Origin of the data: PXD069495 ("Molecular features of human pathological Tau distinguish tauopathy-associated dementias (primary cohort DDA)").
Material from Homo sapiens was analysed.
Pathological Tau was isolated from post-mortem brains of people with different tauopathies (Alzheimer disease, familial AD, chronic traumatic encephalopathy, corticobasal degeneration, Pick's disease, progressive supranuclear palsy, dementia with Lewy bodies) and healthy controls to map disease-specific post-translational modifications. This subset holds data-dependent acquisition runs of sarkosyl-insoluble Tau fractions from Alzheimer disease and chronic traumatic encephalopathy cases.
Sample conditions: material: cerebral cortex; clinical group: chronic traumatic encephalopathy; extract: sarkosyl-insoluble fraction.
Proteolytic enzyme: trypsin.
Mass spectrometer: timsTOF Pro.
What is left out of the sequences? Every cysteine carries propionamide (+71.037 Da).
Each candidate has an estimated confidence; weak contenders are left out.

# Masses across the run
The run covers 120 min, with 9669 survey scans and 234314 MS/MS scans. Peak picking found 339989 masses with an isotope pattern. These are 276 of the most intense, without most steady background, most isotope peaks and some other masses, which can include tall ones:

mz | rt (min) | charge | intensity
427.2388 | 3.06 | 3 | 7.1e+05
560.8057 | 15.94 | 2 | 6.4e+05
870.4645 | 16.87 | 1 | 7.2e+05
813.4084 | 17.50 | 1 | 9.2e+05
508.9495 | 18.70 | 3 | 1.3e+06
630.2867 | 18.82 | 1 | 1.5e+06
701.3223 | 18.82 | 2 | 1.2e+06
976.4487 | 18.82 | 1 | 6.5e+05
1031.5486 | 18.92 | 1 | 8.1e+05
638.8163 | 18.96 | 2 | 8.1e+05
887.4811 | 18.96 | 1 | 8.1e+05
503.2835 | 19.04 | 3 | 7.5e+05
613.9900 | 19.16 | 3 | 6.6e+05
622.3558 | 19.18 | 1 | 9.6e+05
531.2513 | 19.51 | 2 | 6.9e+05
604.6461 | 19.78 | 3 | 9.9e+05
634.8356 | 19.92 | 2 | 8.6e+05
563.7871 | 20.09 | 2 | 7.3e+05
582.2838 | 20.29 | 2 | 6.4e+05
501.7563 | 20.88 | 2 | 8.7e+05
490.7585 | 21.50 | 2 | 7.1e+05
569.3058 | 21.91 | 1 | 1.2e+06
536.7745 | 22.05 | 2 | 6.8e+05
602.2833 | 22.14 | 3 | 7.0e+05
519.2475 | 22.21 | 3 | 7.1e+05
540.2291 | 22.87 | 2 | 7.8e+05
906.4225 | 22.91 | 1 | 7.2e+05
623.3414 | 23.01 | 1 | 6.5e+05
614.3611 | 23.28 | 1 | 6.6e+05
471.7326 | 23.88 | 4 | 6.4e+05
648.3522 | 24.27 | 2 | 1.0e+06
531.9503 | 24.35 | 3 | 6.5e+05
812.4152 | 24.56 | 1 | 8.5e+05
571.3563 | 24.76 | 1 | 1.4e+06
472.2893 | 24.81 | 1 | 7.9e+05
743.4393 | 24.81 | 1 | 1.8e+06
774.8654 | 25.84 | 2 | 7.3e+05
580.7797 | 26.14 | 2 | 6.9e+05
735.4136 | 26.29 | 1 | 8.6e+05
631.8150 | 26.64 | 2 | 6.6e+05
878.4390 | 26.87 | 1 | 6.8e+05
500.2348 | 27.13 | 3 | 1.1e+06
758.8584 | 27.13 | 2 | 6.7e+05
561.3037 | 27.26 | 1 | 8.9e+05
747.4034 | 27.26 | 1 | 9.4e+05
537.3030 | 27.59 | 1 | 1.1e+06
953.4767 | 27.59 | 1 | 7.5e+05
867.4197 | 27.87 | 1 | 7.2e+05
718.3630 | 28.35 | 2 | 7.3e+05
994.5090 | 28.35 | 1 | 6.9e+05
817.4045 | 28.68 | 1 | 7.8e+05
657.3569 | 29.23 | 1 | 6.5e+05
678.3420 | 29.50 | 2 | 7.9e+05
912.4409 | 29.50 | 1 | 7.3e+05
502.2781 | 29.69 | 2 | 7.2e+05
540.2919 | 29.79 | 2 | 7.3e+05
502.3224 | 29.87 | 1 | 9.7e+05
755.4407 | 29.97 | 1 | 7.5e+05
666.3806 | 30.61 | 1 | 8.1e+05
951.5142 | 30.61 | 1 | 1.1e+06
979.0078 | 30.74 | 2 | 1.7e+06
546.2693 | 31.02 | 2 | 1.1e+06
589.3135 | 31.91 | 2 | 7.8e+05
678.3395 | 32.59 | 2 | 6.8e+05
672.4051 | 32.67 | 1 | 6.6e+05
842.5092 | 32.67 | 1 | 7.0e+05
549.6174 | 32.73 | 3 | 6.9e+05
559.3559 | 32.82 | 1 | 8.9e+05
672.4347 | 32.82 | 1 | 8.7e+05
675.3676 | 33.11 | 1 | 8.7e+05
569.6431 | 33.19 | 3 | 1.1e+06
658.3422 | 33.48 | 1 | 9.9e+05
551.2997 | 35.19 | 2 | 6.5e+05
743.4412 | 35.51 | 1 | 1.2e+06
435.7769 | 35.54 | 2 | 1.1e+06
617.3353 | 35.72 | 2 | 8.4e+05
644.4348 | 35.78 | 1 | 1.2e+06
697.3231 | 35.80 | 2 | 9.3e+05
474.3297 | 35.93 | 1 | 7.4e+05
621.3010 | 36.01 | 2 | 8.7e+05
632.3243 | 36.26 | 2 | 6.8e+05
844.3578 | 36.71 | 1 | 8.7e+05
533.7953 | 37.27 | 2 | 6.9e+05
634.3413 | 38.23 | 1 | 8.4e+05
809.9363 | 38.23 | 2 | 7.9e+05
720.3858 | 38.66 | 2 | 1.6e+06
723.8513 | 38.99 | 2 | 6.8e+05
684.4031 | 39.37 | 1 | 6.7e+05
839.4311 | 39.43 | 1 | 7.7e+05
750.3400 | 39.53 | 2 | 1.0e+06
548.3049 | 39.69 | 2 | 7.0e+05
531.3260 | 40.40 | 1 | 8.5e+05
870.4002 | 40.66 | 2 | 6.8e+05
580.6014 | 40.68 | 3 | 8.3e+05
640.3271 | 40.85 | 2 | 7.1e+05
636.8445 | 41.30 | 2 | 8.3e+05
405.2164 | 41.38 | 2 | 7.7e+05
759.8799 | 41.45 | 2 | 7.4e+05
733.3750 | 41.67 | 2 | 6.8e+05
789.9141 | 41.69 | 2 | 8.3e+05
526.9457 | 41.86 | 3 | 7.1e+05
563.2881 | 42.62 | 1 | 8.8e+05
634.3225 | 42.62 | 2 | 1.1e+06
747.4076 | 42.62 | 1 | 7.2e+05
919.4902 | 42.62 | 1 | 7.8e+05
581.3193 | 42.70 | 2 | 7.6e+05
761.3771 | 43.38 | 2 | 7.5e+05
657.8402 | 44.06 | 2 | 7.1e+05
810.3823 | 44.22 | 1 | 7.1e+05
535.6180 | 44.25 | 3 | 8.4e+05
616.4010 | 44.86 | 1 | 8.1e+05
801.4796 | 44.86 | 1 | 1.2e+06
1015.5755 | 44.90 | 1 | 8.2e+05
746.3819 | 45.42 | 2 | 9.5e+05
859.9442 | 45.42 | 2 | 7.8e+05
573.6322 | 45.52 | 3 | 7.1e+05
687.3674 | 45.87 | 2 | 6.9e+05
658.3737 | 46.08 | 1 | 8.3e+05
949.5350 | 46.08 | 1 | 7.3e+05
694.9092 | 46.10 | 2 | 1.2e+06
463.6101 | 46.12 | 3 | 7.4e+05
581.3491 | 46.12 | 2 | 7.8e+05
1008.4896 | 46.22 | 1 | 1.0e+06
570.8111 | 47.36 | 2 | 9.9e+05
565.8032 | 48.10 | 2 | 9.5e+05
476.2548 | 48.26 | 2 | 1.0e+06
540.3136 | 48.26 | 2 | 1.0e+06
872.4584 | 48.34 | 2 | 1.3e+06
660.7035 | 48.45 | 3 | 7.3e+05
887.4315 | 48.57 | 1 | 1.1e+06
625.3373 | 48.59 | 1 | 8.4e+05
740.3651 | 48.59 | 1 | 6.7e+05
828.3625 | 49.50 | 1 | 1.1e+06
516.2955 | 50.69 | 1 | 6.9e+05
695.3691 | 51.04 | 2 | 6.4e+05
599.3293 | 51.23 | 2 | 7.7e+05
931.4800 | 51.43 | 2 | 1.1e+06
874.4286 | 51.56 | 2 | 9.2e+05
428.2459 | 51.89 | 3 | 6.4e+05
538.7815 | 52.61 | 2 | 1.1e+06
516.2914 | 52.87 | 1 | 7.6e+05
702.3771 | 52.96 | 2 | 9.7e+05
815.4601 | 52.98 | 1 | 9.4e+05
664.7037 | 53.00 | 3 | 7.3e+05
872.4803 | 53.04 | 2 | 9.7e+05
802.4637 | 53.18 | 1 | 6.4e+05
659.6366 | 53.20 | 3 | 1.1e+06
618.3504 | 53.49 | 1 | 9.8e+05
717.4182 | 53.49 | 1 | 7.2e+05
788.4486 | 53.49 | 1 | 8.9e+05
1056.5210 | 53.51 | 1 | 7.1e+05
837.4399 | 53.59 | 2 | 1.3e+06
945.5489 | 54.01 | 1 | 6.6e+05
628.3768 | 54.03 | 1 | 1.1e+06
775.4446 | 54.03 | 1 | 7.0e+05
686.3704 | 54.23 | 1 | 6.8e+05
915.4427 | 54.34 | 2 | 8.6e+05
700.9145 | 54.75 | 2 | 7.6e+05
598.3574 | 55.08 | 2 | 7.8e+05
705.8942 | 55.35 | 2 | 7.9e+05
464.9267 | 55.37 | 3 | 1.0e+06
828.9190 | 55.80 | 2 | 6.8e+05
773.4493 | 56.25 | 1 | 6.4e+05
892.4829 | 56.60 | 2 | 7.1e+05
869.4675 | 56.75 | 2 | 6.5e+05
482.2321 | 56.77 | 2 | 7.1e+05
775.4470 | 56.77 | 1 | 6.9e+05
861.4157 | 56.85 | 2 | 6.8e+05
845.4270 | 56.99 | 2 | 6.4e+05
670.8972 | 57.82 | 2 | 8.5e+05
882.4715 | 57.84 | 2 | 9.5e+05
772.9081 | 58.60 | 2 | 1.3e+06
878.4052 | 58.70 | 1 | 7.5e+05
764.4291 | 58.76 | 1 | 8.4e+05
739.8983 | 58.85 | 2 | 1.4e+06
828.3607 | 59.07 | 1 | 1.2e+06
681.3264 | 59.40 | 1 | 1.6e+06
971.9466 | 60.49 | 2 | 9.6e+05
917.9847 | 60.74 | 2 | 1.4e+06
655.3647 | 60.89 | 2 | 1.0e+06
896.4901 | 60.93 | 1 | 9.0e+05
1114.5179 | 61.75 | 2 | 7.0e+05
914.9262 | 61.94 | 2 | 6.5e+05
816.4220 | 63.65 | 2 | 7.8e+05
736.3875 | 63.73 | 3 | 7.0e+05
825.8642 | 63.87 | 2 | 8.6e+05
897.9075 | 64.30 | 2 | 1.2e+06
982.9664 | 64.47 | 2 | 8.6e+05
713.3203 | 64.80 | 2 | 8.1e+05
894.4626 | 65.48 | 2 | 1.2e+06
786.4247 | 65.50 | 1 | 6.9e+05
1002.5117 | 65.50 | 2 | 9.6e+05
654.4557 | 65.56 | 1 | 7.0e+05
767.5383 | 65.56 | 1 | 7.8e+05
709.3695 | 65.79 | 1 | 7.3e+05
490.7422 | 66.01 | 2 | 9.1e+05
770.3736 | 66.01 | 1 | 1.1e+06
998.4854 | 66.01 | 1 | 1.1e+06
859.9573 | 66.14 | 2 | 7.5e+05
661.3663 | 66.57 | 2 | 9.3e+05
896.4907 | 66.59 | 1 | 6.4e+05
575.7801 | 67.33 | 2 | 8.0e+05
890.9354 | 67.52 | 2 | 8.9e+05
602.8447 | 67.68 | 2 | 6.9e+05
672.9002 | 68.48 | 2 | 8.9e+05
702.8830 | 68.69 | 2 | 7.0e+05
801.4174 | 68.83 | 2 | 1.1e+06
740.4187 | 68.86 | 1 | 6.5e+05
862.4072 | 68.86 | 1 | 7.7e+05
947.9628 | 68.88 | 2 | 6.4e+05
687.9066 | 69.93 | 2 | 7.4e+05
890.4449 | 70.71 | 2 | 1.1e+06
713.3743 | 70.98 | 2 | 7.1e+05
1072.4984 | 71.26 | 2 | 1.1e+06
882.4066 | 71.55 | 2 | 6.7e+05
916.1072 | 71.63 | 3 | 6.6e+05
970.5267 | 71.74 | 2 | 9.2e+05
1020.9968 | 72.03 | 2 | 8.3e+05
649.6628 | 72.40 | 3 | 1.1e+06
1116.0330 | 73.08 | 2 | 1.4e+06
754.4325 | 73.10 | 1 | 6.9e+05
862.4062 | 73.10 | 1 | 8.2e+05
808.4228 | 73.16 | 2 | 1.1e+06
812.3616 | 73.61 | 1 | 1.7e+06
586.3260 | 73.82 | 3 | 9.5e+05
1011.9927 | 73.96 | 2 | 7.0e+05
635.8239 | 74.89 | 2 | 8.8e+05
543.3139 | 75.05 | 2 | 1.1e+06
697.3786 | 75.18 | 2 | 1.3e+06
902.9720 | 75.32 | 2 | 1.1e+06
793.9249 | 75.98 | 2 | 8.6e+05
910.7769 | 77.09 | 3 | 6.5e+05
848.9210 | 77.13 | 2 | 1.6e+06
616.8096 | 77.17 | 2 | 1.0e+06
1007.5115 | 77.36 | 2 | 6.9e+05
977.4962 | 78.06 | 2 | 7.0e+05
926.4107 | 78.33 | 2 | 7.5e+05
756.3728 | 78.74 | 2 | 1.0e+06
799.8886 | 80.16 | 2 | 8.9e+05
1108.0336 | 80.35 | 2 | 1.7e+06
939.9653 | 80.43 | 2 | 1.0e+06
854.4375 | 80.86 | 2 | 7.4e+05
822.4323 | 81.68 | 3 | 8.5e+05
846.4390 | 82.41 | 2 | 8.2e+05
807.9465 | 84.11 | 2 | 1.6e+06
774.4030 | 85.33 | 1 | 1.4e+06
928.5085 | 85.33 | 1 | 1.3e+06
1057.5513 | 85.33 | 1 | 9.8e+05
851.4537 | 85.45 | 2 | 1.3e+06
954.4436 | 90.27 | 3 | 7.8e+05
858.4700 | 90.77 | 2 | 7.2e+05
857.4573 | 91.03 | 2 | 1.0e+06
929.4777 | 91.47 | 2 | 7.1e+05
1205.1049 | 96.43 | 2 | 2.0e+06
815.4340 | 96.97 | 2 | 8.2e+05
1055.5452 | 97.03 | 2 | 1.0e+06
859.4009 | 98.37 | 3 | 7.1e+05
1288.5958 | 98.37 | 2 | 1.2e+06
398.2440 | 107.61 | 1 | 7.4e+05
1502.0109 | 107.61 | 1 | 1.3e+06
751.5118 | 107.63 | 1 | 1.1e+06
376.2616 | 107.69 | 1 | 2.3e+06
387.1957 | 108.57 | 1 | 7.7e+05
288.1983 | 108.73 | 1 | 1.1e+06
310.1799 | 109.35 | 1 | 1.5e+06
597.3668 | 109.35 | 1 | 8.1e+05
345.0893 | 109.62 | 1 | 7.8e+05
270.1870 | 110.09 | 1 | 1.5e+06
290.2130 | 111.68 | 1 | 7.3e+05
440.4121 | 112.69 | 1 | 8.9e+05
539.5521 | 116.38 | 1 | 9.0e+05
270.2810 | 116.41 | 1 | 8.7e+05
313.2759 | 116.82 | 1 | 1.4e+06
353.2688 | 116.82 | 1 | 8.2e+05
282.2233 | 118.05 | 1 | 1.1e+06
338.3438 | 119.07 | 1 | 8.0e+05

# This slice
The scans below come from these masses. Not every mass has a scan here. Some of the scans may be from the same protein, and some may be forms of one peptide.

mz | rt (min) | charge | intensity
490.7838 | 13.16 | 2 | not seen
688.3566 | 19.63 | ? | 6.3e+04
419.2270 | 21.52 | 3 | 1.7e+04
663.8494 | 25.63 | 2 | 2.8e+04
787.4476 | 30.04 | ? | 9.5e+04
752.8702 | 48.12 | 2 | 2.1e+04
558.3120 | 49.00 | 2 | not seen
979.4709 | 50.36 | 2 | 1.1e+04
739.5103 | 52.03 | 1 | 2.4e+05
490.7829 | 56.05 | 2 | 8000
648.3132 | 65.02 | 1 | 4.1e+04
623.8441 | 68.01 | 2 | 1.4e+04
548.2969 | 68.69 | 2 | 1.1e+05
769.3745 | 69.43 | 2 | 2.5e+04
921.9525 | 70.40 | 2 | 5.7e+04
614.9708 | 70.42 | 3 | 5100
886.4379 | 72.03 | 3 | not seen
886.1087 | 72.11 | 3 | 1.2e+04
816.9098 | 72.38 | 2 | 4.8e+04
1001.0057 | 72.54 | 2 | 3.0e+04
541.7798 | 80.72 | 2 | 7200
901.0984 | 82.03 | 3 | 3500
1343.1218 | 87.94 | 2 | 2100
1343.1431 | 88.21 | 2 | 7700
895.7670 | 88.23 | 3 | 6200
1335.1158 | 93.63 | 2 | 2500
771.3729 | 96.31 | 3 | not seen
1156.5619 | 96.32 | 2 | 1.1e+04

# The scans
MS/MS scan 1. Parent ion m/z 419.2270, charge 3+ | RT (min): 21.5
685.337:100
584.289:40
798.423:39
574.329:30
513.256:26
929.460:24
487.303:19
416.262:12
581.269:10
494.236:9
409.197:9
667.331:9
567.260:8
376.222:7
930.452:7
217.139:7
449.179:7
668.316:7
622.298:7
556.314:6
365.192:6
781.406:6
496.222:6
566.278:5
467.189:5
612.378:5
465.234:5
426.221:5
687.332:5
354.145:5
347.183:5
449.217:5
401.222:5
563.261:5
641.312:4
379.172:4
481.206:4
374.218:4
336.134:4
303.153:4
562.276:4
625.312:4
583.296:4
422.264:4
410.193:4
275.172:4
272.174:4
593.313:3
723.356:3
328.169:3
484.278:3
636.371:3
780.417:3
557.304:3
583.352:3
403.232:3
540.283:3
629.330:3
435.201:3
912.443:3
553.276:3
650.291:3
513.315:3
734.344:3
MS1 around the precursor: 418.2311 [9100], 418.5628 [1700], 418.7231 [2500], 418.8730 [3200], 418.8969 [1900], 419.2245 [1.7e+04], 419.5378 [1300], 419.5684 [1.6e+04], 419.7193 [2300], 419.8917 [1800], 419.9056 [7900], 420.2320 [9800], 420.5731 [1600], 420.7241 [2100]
Assigned peaks: 685.337 y_6, 584.289 y_5, 798.423 y_7, 513.256 y_4, 929.460 y_8, 409.197 y_3-NH3, 667.331 y_6-H2O, 567.260 y_5-NH3, 668.316 y_6-NH3, 496.222 y_4-NH3, 566.278 y_5-H2O, 465.234 y_8++, 426.221 y_3, 401.222 internal GVMI, 780.417 y_7-H2O, 912.443 y_8-NH3
Call: VAGVMITASHNR
Confidence: 99%

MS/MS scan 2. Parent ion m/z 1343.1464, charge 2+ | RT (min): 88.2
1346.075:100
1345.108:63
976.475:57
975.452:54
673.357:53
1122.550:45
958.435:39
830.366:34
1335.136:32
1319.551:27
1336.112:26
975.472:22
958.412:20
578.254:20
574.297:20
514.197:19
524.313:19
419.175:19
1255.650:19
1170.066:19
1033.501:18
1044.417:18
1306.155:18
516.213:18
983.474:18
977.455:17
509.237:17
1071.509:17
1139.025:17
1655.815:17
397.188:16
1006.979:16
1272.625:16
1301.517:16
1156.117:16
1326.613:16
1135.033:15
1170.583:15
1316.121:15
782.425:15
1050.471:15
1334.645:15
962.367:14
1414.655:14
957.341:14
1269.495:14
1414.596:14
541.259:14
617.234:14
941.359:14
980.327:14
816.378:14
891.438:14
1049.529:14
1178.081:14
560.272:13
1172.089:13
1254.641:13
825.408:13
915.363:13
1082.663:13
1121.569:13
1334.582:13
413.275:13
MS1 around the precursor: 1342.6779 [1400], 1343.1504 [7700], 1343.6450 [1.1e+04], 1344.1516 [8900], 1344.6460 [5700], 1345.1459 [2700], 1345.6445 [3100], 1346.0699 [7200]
Assigned peaks: 958.435 y_8, 830.366 y_7, 1170.066 y_20++, 1071.509 y_9, 1301.517 b_12, 1170.583 y_10, 1414.596 b_13, 941.359 b_9-H2O, 1334.582 prec-NH3++
Call: SAMGAGFCYINDLTVIQSTQGM[Oxidation]YK
Confidence: 90%

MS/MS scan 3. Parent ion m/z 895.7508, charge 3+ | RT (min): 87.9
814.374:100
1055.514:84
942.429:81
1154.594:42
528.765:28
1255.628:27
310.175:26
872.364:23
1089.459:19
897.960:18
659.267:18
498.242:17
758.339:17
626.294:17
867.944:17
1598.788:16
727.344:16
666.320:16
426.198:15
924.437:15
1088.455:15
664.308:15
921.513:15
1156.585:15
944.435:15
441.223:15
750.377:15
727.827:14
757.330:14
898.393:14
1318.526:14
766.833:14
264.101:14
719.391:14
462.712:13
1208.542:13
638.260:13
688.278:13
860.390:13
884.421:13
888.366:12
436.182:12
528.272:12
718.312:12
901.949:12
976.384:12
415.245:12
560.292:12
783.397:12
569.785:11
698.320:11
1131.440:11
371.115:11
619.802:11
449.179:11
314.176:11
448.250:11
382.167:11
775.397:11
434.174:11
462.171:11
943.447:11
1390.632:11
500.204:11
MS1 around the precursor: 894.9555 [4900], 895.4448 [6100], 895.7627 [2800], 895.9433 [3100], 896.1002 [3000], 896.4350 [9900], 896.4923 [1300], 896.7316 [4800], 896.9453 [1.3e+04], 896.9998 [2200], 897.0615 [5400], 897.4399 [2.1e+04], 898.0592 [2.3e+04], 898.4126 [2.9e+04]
Assigned peaks: 814.374 y_7, 1055.514 y_9, 942.429 y_8, 1154.594 y_10, 1255.628 y_11, 310.175 y_2, 1089.459 b_10 13C, 498.242 y_4, 626.294 y_5, 727.344 y_6, 924.437 y_8-H2O, 1088.455 b_10, 441.223 y_3, 462.712 y_8-H2O++, 638.260 b_7, 528.272 y_9++, 619.802 y_11-NH3++, 434.174 b_5
Call: SAM[Oxidation]GAGFCYINDLTVIQSTQGMYK
Confidence: 99%

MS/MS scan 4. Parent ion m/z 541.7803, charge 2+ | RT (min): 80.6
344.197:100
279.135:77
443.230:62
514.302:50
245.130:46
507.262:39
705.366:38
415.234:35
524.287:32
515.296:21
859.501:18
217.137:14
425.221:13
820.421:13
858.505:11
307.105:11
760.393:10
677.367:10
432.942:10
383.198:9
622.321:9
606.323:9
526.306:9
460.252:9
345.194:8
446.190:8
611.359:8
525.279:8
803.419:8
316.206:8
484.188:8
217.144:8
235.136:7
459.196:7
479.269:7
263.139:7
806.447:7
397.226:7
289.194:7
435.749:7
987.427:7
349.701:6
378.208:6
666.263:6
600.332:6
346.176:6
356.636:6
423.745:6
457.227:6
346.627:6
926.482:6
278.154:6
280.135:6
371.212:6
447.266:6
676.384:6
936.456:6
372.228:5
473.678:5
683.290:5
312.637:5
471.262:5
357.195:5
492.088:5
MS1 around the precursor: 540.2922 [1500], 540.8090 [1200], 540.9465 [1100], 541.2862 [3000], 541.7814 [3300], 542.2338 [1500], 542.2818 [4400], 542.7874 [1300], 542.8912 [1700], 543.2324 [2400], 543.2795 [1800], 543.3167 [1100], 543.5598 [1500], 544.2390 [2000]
Assigned peaks: 344.197 internal PFV, 279.135 y_2, 443.230 b_4-H2O, 245.130 b_2-H2O, 507.262 y_4-H2O, 705.366 b_6, 820.421 y_7, 677.367 a_6, 622.321 y_5, 525.279 y_4, 263.139 b_2, 378.208 y_3, 346.176 internal TPF
Call: YVPTPFVPY
Confidence: 99%

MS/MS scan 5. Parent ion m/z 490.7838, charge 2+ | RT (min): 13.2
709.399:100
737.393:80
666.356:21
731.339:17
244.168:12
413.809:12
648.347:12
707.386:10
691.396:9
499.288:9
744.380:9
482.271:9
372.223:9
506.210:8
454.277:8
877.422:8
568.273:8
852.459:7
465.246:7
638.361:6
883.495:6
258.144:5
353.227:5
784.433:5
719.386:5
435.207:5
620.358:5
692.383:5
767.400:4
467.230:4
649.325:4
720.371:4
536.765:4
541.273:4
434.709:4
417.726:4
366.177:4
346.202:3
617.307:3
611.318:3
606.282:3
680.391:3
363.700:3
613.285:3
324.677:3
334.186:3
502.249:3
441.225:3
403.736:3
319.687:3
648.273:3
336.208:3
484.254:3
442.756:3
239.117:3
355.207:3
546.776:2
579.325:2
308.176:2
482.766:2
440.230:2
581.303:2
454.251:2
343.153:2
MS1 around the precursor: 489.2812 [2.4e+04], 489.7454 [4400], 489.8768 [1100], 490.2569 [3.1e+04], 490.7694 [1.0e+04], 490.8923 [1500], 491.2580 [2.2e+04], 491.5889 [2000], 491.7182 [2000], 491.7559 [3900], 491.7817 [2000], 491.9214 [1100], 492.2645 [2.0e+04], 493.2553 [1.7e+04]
Assigned peaks: none
Call: no peptide assigned

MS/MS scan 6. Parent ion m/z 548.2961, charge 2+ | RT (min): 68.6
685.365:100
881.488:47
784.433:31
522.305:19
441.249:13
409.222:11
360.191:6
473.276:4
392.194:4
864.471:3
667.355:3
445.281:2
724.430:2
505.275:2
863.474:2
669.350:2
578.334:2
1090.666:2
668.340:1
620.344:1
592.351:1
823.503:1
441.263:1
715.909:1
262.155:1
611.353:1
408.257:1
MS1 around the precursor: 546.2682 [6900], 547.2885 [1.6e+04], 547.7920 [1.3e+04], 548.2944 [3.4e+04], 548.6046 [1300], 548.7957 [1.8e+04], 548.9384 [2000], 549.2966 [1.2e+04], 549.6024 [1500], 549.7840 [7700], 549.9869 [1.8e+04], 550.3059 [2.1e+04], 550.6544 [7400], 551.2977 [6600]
Assigned peaks: 685.365 y_5, 881.488 y_7, 784.433 y_6, 522.305 y_4, 441.249 y_7++, 409.222 y_3, 360.191 internal PVY, 473.276 internal PVYL, 392.194 y_3-NH3, 864.471 y_7-NH3, 667.355 y_5-H2O, 505.275 y_4-NH3, 863.474 y_7-H2O, 669.350 b_6-H2O, 668.340 y_5-NH3, 620.344 internal PVYLF, 262.155 y_2
Call: DVPVYLFSR
Confidence: 99%

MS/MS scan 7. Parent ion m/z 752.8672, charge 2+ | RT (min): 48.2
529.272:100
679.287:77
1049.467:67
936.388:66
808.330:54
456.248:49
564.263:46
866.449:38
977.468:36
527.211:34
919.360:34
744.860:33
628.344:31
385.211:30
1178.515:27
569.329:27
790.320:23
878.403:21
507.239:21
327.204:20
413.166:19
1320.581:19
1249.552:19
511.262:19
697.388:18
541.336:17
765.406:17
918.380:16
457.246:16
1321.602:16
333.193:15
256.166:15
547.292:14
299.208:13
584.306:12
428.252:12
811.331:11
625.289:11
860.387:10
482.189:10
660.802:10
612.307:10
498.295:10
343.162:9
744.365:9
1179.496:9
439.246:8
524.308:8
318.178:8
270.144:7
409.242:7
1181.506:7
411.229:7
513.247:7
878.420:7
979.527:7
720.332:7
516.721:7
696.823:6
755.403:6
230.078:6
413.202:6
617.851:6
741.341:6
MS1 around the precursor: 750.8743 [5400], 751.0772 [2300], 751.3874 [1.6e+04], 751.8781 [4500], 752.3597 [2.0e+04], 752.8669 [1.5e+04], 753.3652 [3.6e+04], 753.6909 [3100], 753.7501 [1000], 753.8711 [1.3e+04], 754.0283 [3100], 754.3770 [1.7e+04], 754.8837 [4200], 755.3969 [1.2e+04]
Assigned peaks: 679.287 y_5, 1049.467 y_8, 936.388 y_7, 808.330 y_6, 456.248 b_5, 564.263 y_4, 919.360 y_7-NH3, 385.211 internal AAEL, 1178.515 y_9, 569.329 b_6, 790.320 y_6-H2O, 507.239 y_3, 327.204 b_4, 1320.581 y_11, 1249.552 y_10, 697.388 b_7, 541.336 a_6, 918.380 y_7-H2O, 333.193 y_2, 256.166 b_3, 299.208 a_4, 428.252 a_5, 660.802 y_11++, 343.162 internal AAAE, 516.721 y_8-NH3++
Call: LAAAELQEN[Deamidated]GCWK
Confidence: 99%

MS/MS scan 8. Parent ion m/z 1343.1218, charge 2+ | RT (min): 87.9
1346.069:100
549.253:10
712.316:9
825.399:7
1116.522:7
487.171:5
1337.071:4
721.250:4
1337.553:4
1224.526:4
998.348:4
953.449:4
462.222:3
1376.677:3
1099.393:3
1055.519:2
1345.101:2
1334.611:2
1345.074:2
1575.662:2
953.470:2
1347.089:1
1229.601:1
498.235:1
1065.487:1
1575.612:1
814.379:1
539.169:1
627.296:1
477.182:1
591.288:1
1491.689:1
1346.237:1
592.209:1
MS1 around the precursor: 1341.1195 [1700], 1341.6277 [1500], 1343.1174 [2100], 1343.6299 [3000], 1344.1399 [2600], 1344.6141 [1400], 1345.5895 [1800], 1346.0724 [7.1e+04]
The same neutral mass as scan 3, in a different charge state and at about the same time. Recurring here: that scan's y_4, y_7 and y_9.
Assigned peaks: 1055.519 y_9, 1334.611 prec-NH3++, 498.235 y_4, 814.379 y_7
Call: SAM[Oxidation]GAGFCYINDLTVIQSTQGMYK
Confidence: 60%

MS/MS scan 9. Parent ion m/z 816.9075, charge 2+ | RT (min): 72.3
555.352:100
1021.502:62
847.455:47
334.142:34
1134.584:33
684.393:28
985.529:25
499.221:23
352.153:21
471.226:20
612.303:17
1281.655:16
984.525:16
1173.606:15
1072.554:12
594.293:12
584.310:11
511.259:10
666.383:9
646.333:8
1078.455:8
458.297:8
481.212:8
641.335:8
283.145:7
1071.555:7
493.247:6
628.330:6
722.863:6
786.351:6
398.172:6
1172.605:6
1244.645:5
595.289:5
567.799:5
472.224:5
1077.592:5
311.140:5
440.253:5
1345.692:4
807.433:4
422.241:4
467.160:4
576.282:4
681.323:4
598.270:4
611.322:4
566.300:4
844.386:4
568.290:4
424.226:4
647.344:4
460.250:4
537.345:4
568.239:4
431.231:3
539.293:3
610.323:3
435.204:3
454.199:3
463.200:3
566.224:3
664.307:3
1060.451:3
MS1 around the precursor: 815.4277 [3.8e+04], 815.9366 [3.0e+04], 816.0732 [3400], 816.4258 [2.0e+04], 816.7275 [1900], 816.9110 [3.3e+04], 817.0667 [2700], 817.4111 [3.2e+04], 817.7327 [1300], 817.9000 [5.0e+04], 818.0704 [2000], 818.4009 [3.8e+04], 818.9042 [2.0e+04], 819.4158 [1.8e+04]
Assigned peaks: 555.352 y_5, 1021.502 y_8, 847.455 y_7, 334.142 b_3-H2O, 1134.584 y_9, 684.393 y_6, 499.221 b_4, 352.153 b_3, 471.226 a_4, 612.303 b_5, 1281.655 y_10, 594.293 b_5-H2O, 584.310 a_5, 511.259 y_8++, 666.383 y_6-H2O, 1078.455 b_8, 458.297 y_4, 481.212 b_4-H2O, 641.335 y_10++, 283.145 internal YF-CO, 722.863 y_11++, 786.351 b_6, 398.172 internal SYF, 567.799 y_9++, 311.140 internal YF, 467.160 internal CYE, 598.270 internal YFLC, 424.226 internal YFL, 537.345 y_5-H2O, 435.204 internal FLC, 1060.451 b_8-H2O
Call: TSYFLCYEPPTIK
Confidence: 99%

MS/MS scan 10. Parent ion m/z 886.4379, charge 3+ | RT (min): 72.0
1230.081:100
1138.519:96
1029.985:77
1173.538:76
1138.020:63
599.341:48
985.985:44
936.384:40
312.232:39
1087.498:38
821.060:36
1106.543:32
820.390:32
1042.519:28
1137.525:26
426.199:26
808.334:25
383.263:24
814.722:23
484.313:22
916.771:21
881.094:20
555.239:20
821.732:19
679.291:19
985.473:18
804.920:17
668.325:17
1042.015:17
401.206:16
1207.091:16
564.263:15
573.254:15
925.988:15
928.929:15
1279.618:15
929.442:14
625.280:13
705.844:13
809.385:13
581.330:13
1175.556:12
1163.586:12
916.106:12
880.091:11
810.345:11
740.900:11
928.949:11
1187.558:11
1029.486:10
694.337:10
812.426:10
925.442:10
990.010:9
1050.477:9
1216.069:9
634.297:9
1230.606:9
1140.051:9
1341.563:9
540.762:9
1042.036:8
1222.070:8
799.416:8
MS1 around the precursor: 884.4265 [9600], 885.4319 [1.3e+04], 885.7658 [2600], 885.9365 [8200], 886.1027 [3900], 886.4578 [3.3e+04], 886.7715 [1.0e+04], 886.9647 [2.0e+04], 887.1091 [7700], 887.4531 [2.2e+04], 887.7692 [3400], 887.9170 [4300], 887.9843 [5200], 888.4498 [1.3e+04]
Compared with scan 7, this peptide measures about 1152.57 Da heavier. Shared peaks include scan 7's y_4, y_5, y_6 and y_7.
Assigned peaks: 1230.081 y_22++, 1138.519 y_20++ 13C, 1029.985 y_18++, 1173.538 y_21++, 1138.020 y_20++, 599.341 b_6, 936.384 y_7, 312.232 b_3, 1087.498 y_19++, 820.390 y_22+++, 808.334 y_6, 383.263 b_4, 484.313 b_5, 679.291 y_5, 804.920 b_16++, 401.206 internal LATD, 564.263 y_4, 1279.618 y_23++, 625.280 y_10++, 581.330 b_6-H2O, 990.010 b_19++
Call: VVLATDPDADRLAAAELQEN[Deamidated]GCWK
Confidence: 98%

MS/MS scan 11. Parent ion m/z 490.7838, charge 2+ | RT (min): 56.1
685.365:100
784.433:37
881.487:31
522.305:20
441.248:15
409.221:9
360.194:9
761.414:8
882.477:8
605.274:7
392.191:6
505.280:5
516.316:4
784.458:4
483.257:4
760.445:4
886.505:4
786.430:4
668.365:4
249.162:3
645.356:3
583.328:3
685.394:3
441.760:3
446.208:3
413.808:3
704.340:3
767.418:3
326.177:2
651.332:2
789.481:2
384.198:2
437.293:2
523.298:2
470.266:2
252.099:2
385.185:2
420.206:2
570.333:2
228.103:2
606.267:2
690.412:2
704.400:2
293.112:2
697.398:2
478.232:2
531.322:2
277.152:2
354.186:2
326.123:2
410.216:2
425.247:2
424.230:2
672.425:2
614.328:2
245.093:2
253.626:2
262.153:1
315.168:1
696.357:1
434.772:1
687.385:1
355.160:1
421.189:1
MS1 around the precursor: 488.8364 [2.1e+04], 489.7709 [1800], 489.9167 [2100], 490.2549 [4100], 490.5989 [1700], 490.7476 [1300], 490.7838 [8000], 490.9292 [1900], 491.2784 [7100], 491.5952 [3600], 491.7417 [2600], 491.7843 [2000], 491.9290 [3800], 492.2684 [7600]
Compared with scan 6, this peptide measures about 115.02 Da lighter. Shared peaks include that scan's y_2, y_3, y_4, y_5, y_6, y_7 and y_7++.
Assigned peaks: 685.365 y_5, 784.433 y_6, 881.487 y_7, 522.305 y_4, 441.248 y_7++, 409.221 y_3, 360.194 internal PVY, 392.191 y_3-NH3, 505.280 y_4-NH3, 767.418 y_6-NH3, 262.153 y_2
Call: VPVYLFSR
Confidence: 99%

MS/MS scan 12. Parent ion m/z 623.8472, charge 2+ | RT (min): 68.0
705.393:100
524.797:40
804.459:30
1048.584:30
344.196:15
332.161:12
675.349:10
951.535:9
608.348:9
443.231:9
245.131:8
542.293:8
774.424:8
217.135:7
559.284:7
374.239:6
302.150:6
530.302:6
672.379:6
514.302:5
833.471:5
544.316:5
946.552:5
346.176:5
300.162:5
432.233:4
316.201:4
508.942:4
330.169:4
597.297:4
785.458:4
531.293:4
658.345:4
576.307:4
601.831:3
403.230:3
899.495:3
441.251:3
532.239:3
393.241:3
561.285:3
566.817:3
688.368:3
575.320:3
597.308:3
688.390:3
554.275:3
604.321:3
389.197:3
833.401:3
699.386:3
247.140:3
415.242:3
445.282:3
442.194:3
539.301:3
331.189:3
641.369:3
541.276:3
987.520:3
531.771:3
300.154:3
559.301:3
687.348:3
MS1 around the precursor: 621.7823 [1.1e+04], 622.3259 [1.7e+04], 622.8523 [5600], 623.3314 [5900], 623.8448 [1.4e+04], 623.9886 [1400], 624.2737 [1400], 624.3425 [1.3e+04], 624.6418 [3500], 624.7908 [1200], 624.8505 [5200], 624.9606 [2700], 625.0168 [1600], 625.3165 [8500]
Assigned peaks: 705.393 y_6, 524.797 y_9++, 804.459 y_7, 1048.584 y_9, 344.196 internal PFV, 332.161 internal PYA, 675.349 internal PFVPYA, 951.535 y_8, 608.348 y_5, 443.231 b_4, 245.131 internal PF, 542.293 b_5, 217.135 internal PF-CO, 374.239 y_3, 514.302 a_5, 346.176 internal TPF, 441.251 internal PFVP, 688.368 y_6-NH3, 575.320 y_10++, 445.282 y_4
Call: PTPFVPYAVQK
Confidence: 99%

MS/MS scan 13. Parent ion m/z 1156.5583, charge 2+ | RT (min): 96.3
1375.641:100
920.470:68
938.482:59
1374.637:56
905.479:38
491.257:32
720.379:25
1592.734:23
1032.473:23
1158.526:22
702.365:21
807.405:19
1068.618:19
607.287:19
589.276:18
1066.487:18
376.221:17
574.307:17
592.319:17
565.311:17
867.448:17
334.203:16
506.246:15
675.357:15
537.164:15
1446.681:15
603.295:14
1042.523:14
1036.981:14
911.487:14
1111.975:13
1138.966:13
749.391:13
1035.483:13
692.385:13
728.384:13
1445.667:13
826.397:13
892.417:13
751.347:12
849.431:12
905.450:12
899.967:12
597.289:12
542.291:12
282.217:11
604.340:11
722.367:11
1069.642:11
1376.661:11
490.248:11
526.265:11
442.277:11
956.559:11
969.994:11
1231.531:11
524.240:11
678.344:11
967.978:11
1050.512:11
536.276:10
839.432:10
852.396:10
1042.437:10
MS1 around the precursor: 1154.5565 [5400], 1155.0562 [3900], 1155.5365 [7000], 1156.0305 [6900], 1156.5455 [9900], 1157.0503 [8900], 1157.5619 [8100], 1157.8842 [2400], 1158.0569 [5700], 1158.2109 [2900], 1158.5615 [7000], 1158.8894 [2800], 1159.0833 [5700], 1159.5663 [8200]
Assigned peaks: 920.470 b_8-H2O, 938.482 b_8, 1374.637 y_12, 720.379 b_6, 1592.734 y_14, 702.365 b_6-H2O, 607.287 b_5, 589.276 b_5-H2O, 1066.487 y_9, 867.448 b_7, 506.246 b_4, 1446.681 y_13 13C, 692.385 a_6, 1445.667 y_13, 849.431 b_7-H2O, 967.978 y_17++
Call: FMVQTIFAPPNTSDMEAVWK
Confidence: 90%

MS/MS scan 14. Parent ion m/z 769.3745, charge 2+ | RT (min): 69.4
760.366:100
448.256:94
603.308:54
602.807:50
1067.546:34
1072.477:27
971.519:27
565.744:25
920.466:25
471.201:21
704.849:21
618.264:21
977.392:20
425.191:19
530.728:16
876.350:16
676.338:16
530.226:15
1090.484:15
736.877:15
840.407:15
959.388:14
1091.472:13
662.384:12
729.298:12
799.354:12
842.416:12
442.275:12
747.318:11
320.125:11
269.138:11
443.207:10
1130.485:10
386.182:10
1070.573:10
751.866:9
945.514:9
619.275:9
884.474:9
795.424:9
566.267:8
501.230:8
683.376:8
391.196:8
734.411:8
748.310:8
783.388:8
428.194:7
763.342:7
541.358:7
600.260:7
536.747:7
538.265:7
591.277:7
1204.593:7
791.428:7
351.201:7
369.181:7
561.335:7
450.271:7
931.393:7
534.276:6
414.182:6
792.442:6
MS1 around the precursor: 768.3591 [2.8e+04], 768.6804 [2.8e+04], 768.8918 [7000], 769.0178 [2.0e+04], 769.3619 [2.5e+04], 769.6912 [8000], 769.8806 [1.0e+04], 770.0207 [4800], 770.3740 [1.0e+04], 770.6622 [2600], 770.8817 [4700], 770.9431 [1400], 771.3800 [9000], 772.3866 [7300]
Assigned peaks: 760.366 prec-H2O++, 448.256 y_4, 603.308 y_10++ 13C, 602.807 y_10++, 1067.546 y_9, 1072.477 b_9-H2O, 920.466 y_8, 471.201 b_4, 704.849 y_12++, 618.264 b_5, 977.392 b_8, 876.350 b_7, 676.338 y_11++, 1090.484 b_9, 959.388 b_8-H2O, 662.384 y_6, 729.298 b_6-H2O, 747.318 b_6, 600.260 b_5-H2O, 536.747 b_9-H2O++, 1204.593 y_10, 791.428 y_7, 351.201 y_3, 561.335 y_5, 534.276 y_9++
Call: EGFHFEETLPGFK
Confidence: 99%
Another precursor seems to contribute: ASSHSTDLMEAMAMGSVEASYK [z=3] - 783.388 y_7, 799.354 b_8, 840.407 y_8, 1130.485 b_11

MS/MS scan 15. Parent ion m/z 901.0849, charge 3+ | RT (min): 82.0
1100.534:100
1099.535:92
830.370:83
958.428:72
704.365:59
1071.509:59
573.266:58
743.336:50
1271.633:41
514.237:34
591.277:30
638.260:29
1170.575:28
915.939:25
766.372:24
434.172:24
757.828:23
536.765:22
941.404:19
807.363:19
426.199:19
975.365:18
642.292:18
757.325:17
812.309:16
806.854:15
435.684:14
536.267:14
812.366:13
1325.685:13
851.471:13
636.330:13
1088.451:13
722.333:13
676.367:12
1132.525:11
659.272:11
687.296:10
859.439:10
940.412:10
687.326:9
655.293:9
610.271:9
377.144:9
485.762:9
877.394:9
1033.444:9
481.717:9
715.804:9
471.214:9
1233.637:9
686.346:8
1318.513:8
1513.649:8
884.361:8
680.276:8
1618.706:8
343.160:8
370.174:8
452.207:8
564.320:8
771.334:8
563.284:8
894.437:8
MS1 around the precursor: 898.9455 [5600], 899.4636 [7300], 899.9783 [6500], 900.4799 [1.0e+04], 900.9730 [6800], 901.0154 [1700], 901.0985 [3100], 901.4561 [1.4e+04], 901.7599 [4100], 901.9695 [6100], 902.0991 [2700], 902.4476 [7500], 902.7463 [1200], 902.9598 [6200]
Relative to scan 2, the neutral mass is about 15.95 Da heavier. Recurring here: that scan's y_7, y_8, y_9 and y_10.
Assigned peaks: 830.370 y_7, 958.428 y_8, 1071.509 y_9, 743.336 y_6, 1271.633 y_11, 514.237 y_4, 638.260 b_7, 1170.575 y_10, 766.372 y_7-CH4SO, 434.172 b_5, 941.404 y_8-NH3, 975.365 b_9, 642.292 y_5, 812.309 b_8, 536.267 y_9++, 812.366 y_7-H2O, 636.330 y_11++, 1088.451 b_10, 940.412 y_8-H2O, 471.214 y_8-NH3++, 1513.649 b_14-H2O, 343.160 internal IND, 370.174 b_5-CH4SO, 894.437 y_8-CH4SO
Call: SAM[Oxidation]GAGFCYINDLTVIQSTQGM[Oxidation]YK
Confidence: 99%

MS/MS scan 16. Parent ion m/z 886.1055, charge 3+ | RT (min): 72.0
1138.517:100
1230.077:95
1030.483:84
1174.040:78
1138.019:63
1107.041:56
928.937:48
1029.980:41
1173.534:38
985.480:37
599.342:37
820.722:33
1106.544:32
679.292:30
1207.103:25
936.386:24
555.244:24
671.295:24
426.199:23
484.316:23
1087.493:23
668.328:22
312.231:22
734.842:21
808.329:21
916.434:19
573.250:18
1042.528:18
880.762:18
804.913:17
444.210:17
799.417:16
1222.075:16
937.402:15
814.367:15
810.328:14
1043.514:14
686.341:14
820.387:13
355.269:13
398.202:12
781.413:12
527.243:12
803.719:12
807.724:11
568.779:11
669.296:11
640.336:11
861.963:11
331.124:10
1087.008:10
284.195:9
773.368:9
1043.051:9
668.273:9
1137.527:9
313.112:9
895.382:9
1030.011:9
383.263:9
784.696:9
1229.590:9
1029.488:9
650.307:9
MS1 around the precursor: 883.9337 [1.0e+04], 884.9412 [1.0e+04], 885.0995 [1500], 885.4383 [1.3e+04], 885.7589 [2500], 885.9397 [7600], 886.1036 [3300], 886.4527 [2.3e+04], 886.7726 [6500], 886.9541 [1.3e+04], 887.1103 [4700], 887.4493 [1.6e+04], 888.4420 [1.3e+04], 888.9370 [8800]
Against scan 10, the neutral mass is about 1.00 Da lighter. Shared peaks include that scan's b_3, b_4, b_5, b_6 and b_16++. Moved by the same mass, divided by the ion's charge: that scan's y_18++ to 1029.488, y_19++ to 1087.008, y_20++ to 1137.527, y_22++ to 1229.590.
Assigned peaks: 1030.483 y_8-H2O, 599.342 b_6, 484.316 b_5, 312.231 b_3, 804.913 b_16++, 355.269 a_4, 568.779 b_11-NH3++, 1087.008 y_19++, 1137.527 y_20++, 383.263 b_4, 1229.590 y_22++, 1029.488 y_18++
Call: VVLATDPDADRLAAAELQENGCWK
Confidence: 80%

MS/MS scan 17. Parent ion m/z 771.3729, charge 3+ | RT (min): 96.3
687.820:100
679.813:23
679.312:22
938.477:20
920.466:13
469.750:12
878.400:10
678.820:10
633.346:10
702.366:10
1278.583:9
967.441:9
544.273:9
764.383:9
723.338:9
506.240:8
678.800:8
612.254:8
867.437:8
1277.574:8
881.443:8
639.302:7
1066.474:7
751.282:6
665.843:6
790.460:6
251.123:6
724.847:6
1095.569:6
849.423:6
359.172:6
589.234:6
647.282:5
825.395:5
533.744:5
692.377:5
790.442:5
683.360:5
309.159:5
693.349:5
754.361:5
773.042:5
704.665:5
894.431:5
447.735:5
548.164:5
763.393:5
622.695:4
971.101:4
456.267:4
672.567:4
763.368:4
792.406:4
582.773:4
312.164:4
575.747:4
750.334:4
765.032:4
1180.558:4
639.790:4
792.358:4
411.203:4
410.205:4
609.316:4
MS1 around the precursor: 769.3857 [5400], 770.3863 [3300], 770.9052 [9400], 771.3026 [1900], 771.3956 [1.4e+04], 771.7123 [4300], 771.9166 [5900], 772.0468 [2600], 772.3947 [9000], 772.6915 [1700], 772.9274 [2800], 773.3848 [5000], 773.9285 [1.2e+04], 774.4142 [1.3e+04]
Same neutral mass as scan 13, at another charge and at about the same time. Recurring here: that scan's b_4, b_7, b_8 and y_9.
Assigned peaks: 687.820 y_12++, 679.813 y_12-NH3++ 13C, 679.312 y_12-NH3++, 938.477 b_8, 920.466 b_8-H2O, 878.400 y_7, 678.820 y_12-H2O++, 702.366 b_6-H2O, 1278.583 y_11 13C, 723.338 y_13++, 506.240 b_4, 867.437 b_7, 1277.574 y_11, 639.302 y_11++, 1066.474 y_9, 251.123 a_2, 849.423 b_7-H2O, 359.172 internal MVQ, 533.744 y_9++, 763.368 y_6
Call: FMVQTIFAPPNTSDMEAVWK
Confidence: 90%

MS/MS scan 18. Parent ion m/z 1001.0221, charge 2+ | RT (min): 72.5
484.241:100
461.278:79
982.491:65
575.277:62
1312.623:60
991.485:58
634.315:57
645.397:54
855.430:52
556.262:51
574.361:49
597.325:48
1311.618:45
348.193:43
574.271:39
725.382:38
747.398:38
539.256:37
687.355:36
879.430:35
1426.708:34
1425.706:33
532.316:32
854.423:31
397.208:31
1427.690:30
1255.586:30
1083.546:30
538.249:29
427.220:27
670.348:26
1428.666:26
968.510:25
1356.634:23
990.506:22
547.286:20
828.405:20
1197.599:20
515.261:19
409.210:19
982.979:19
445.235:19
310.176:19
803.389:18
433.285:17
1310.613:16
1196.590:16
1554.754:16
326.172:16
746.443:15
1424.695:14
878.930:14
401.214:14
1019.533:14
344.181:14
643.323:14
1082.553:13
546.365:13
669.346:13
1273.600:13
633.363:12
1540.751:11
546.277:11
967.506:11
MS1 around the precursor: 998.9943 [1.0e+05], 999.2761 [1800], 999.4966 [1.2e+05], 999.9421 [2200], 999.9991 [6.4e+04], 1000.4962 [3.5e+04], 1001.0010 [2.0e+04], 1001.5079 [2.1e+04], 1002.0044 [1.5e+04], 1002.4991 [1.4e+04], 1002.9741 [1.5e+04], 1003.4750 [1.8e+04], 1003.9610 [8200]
Assigned peaks: 461.278 b_4, 982.491 y_8, 645.397 b_6, 574.361 b_5, 348.193 b_3, 1427.690 y_13, 1255.586 y_11, 1083.546 y_9, 1356.634 y_12, 515.261 y_4, 746.443 b_7, 401.214 y_3, 1019.533 b_10, 643.323 y_5, 546.365 a_5, 1540.751 y_14
Call: ALYLIATN[Deamidated]GTPELQNPER
Confidence: 95%

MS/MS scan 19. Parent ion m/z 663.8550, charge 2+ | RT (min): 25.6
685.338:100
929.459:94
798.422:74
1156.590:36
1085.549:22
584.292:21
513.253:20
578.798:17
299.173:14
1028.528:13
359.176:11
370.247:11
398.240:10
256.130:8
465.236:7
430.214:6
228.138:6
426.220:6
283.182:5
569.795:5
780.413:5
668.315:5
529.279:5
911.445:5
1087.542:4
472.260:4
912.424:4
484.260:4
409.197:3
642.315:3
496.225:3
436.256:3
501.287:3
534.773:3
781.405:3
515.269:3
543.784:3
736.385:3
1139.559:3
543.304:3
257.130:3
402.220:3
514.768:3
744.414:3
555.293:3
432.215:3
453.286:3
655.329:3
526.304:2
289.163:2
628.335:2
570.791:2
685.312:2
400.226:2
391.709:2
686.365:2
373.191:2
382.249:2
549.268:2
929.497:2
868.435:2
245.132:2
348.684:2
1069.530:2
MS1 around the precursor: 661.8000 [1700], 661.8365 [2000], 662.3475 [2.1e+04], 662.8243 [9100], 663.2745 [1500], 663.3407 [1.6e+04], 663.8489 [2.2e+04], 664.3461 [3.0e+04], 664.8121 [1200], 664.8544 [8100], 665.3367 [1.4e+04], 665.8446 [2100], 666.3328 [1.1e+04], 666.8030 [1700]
Compared with scan 1, this peptide measures about 71.04 Da heavier. The peaks in common include scan 1's y_3, y_4, y_5, y_6, y_7, y_8 and y_8++.
Assigned peaks: 685.338 y_6, 929.459 y_8, 798.422 y_7, 1156.590 y_11, 1085.549 y_10, 584.292 y_5, 513.253 y_4, 578.798 y_11++, 299.173 b_4, 1028.528 y_9, 359.176 internal AGVM, 370.247 a_5, 398.240 b_5, 465.236 y_8++, 426.220 y_3, 569.795 y_11-H2O++, 780.413 y_7-H2O, 668.315 y_6-NH3, 529.279 b_6, 911.445 y_8-H2O, 912.424 y_8-NH3, 409.197 y_3-NH3, 496.225 y_4-NH3, 501.287 a_6, 534.773 y_10-NH3++, 781.405 y_7-NH3, 515.269 y_9++ 13C, 1139.559 y_11-NH3, 514.768 y_9++, 655.329 prec-NH3++, 289.163 y_2, 628.335 y_12++, 245.132 internal MI
Call: AVAGVMITASHNR
Confidence: 99%

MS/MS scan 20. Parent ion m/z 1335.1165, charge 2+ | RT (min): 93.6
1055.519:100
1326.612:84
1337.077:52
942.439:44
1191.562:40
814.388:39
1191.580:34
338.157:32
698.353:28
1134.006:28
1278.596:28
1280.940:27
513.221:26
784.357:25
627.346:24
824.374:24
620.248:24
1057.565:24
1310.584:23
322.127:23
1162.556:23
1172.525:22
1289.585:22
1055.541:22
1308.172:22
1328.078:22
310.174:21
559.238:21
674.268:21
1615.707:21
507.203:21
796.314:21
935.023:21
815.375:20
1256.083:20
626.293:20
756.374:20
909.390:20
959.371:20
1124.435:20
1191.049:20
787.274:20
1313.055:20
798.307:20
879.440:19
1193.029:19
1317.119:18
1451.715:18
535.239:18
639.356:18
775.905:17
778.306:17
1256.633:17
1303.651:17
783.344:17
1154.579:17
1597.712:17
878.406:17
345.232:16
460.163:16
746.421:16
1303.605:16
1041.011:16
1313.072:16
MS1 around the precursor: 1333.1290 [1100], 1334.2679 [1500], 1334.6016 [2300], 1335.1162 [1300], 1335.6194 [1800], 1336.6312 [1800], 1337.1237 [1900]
Against scan 3, this peptide measures about 16.01 Da lighter. Recurring here: that scan's y_2, y_5, y_7, y_8, y_9 and y_10.
Assigned peaks: 1055.519 y_9, 1326.612 prec-NH3++, 942.439 y_8, 814.388 y_7, 310.174 y_2, 796.314 b_8, 1256.083 y_22++, 626.293 y_5, 959.371 b_9, 778.306 b_8-H2O, 1154.579 y_10, 1597.712 b_15-NH3
Call: SAMGAGFCYINDLTVIQSTQGMYK
Confidence: 90%

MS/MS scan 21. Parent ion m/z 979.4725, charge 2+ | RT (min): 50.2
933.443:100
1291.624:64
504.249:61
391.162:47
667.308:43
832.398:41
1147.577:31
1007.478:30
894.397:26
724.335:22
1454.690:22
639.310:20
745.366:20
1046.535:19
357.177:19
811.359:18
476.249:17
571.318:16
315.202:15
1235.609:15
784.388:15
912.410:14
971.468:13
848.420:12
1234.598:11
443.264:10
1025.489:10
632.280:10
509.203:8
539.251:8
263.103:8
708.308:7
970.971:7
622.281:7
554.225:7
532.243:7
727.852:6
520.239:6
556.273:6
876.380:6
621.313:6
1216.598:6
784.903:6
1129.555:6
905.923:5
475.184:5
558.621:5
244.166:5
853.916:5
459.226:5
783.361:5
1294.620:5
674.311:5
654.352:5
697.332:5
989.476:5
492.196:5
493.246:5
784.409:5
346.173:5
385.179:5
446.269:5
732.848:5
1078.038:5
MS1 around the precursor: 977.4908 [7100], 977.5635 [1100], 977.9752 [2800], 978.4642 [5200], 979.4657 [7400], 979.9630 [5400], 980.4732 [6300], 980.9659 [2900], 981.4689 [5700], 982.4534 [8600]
Assigned peaks: 933.443 y_8, 1291.624 y_12, 504.249 b_4, 391.162 b_3, 667.308 b_5, 832.398 y_7, 1147.577 y_10, 1007.478 b_9-H2O, 894.397 b_8-H2O, 724.335 b_6, 1454.690 y_13, 639.310 a_5, 745.366 y_6, 1046.535 y_9, 357.177 internal DQL, 811.359 b_7, 476.249 a_4, 571.318 y_5, 315.202 y_3, 1235.609 y_11 13C, 784.388 y_14++, 912.410 b_8, 971.468 prec-NH3++ 13C, 848.420 y_15++, 1234.598 y_11, 443.264 y_4, 1025.489 b_9, 263.103 b_2, 970.971 prec-NH3++, 727.852 y_13++, 520.239 internal DQLY, 1216.598 y_11-H2O, 1129.555 y_10-H2O, 905.923 y_16++, 244.166 y_2
Call: FDQLYGSTITSCQQAPK
Confidence: 99%

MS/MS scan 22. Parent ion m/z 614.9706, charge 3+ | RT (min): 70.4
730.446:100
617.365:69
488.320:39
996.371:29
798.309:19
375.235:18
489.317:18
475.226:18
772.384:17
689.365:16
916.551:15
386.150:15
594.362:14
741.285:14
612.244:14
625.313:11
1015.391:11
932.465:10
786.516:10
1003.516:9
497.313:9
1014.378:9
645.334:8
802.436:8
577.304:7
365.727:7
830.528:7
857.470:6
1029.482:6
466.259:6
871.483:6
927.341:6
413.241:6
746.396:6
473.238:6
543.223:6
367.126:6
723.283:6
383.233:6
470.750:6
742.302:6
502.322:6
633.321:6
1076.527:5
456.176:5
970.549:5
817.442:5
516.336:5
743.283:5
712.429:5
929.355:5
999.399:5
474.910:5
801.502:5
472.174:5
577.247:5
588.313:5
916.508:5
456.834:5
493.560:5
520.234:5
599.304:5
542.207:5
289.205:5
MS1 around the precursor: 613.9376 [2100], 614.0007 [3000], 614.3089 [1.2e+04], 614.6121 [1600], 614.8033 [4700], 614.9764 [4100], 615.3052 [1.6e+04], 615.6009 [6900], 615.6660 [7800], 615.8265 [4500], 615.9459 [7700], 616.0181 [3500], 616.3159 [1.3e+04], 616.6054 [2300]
Assigned peaks: 730.446 y_6, 617.365 y_5, 488.320 y_4, 996.371 b_9-H2O, 798.309 b_7, 375.235 y_3, 916.551 y_8, 386.150 b_3, 741.285 b_6, 612.244 b_5, 1014.378 b_9, 365.727 y_6++, 927.341 b_8, 723.283 b_6-H2O, 712.429 y_6-H2O, 542.207 internal PEEGE
Call: CPNPEEGESVLELSLR
Confidence: 99%

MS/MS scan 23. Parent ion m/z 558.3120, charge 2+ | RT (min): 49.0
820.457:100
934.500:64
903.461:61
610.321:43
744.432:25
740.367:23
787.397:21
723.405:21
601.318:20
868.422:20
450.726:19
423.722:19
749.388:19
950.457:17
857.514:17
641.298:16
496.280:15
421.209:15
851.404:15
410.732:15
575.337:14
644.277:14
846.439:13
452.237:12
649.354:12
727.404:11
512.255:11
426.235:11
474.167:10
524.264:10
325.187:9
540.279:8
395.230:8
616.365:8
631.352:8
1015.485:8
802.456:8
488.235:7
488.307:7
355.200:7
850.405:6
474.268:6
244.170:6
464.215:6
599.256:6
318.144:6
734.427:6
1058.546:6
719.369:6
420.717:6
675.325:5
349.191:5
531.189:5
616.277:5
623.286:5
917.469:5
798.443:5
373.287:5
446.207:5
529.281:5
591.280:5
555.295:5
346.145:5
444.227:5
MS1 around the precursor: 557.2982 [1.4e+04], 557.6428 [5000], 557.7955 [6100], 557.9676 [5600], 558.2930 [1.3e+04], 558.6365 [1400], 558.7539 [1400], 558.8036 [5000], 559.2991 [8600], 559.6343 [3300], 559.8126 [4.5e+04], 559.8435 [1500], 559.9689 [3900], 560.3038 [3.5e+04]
Assigned peaks: 903.461 y_8, 423.722 y_7++, 749.388 y_6, 575.337 y_5, 846.439 y_7, 452.237 y_8++, 488.307 y_4, 373.287 y_3
Call: VLGPCSDILK
Confidence: 99%
Another precursor seems to contribute: VFQVEYAMK [z=2] - 349.191 y_3, 474.268 b_4, 512.255 y_4, 641.298 y_5, 740.367 y_6, 868.422 y_7, 1015.485 y_8

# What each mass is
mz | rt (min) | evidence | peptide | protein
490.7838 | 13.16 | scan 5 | unknown | -
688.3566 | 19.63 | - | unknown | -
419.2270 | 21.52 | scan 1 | VAGVMITASHNR | PGM2L1
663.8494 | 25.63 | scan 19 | AVAGVMITASHNR | PGM2L1
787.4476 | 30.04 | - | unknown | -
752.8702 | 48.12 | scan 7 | LAAAELQEN[Deamidated]GCWK | PGM2L1
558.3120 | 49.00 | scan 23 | VLGPCSDILK | PRKAR1A
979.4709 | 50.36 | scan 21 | FDQLYGSTITSCQQAPK | TENM4
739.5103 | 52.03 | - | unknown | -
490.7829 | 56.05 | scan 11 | VPVYLFSR | PGM2L1
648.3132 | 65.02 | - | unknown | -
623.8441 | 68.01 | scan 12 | PTPFVPYAVQK | PGM2L1
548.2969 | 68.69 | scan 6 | DVPVYLFSR | PGM2L1
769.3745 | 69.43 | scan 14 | EGFHFEETLPGFK | PGM2L1
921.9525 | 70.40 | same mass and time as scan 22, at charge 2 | CPNPEEGESVLELSLR | PGM2L1
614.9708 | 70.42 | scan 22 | CPNPEEGESVLELSLR | PGM2L1
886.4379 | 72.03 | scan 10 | VVLATDPDADRLAAAELQEN[Deamidated]GCWK | PGM2L1
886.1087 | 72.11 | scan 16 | VVLATDPDADRLAAAELQENGCWK (uncertain) | PGM2L1, if the peptide is right
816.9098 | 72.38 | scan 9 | TSYFLCYEPPTIK | PGM2L1
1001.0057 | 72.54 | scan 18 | ALYLIATN[Deamidated]GTPELQNPER | PAK3
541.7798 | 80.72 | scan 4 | YVPTPFVPY | PGM2L1
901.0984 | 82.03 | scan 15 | SAM[Oxidation]GAGFCYINDLTVIQSTQGM[Oxidation]YK | PGM2L1
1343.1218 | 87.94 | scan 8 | SAM[Oxidation]GAGFCYINDLTVIQSTQGMYK (uncertain) | PGM2L1, if the peptide is right
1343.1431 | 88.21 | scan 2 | SAMGAGFCYINDLTVIQSTQGM[Oxidation]YK | PGM2L1
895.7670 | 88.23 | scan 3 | SAM[Oxidation]GAGFCYINDLTVIQSTQGMYK | PGM2L1
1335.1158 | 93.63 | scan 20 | SAMGAGFCYINDLTVIQSTQGMYK | PGM2L1
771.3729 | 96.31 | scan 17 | FMVQTIFAPPNTSDMEAVWK | VAPA
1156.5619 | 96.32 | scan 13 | FMVQTIFAPPNTSDMEAVWK | VAPA

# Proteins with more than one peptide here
- Scans 1, 2, 3, 4, 6, 7, 9, 10, 11, 12, 14, 15, 19, 20 and 22: 12 peptides of Glucose 1,6-bisphosphate synthase (PGM2L1, Q6PCE3). These scans cover residues 74-97, 142-163, 166-178, 303-318, 327-350, 401-413 and 489-501 of its 622 residues. Scans 8 and 16 may belong here too.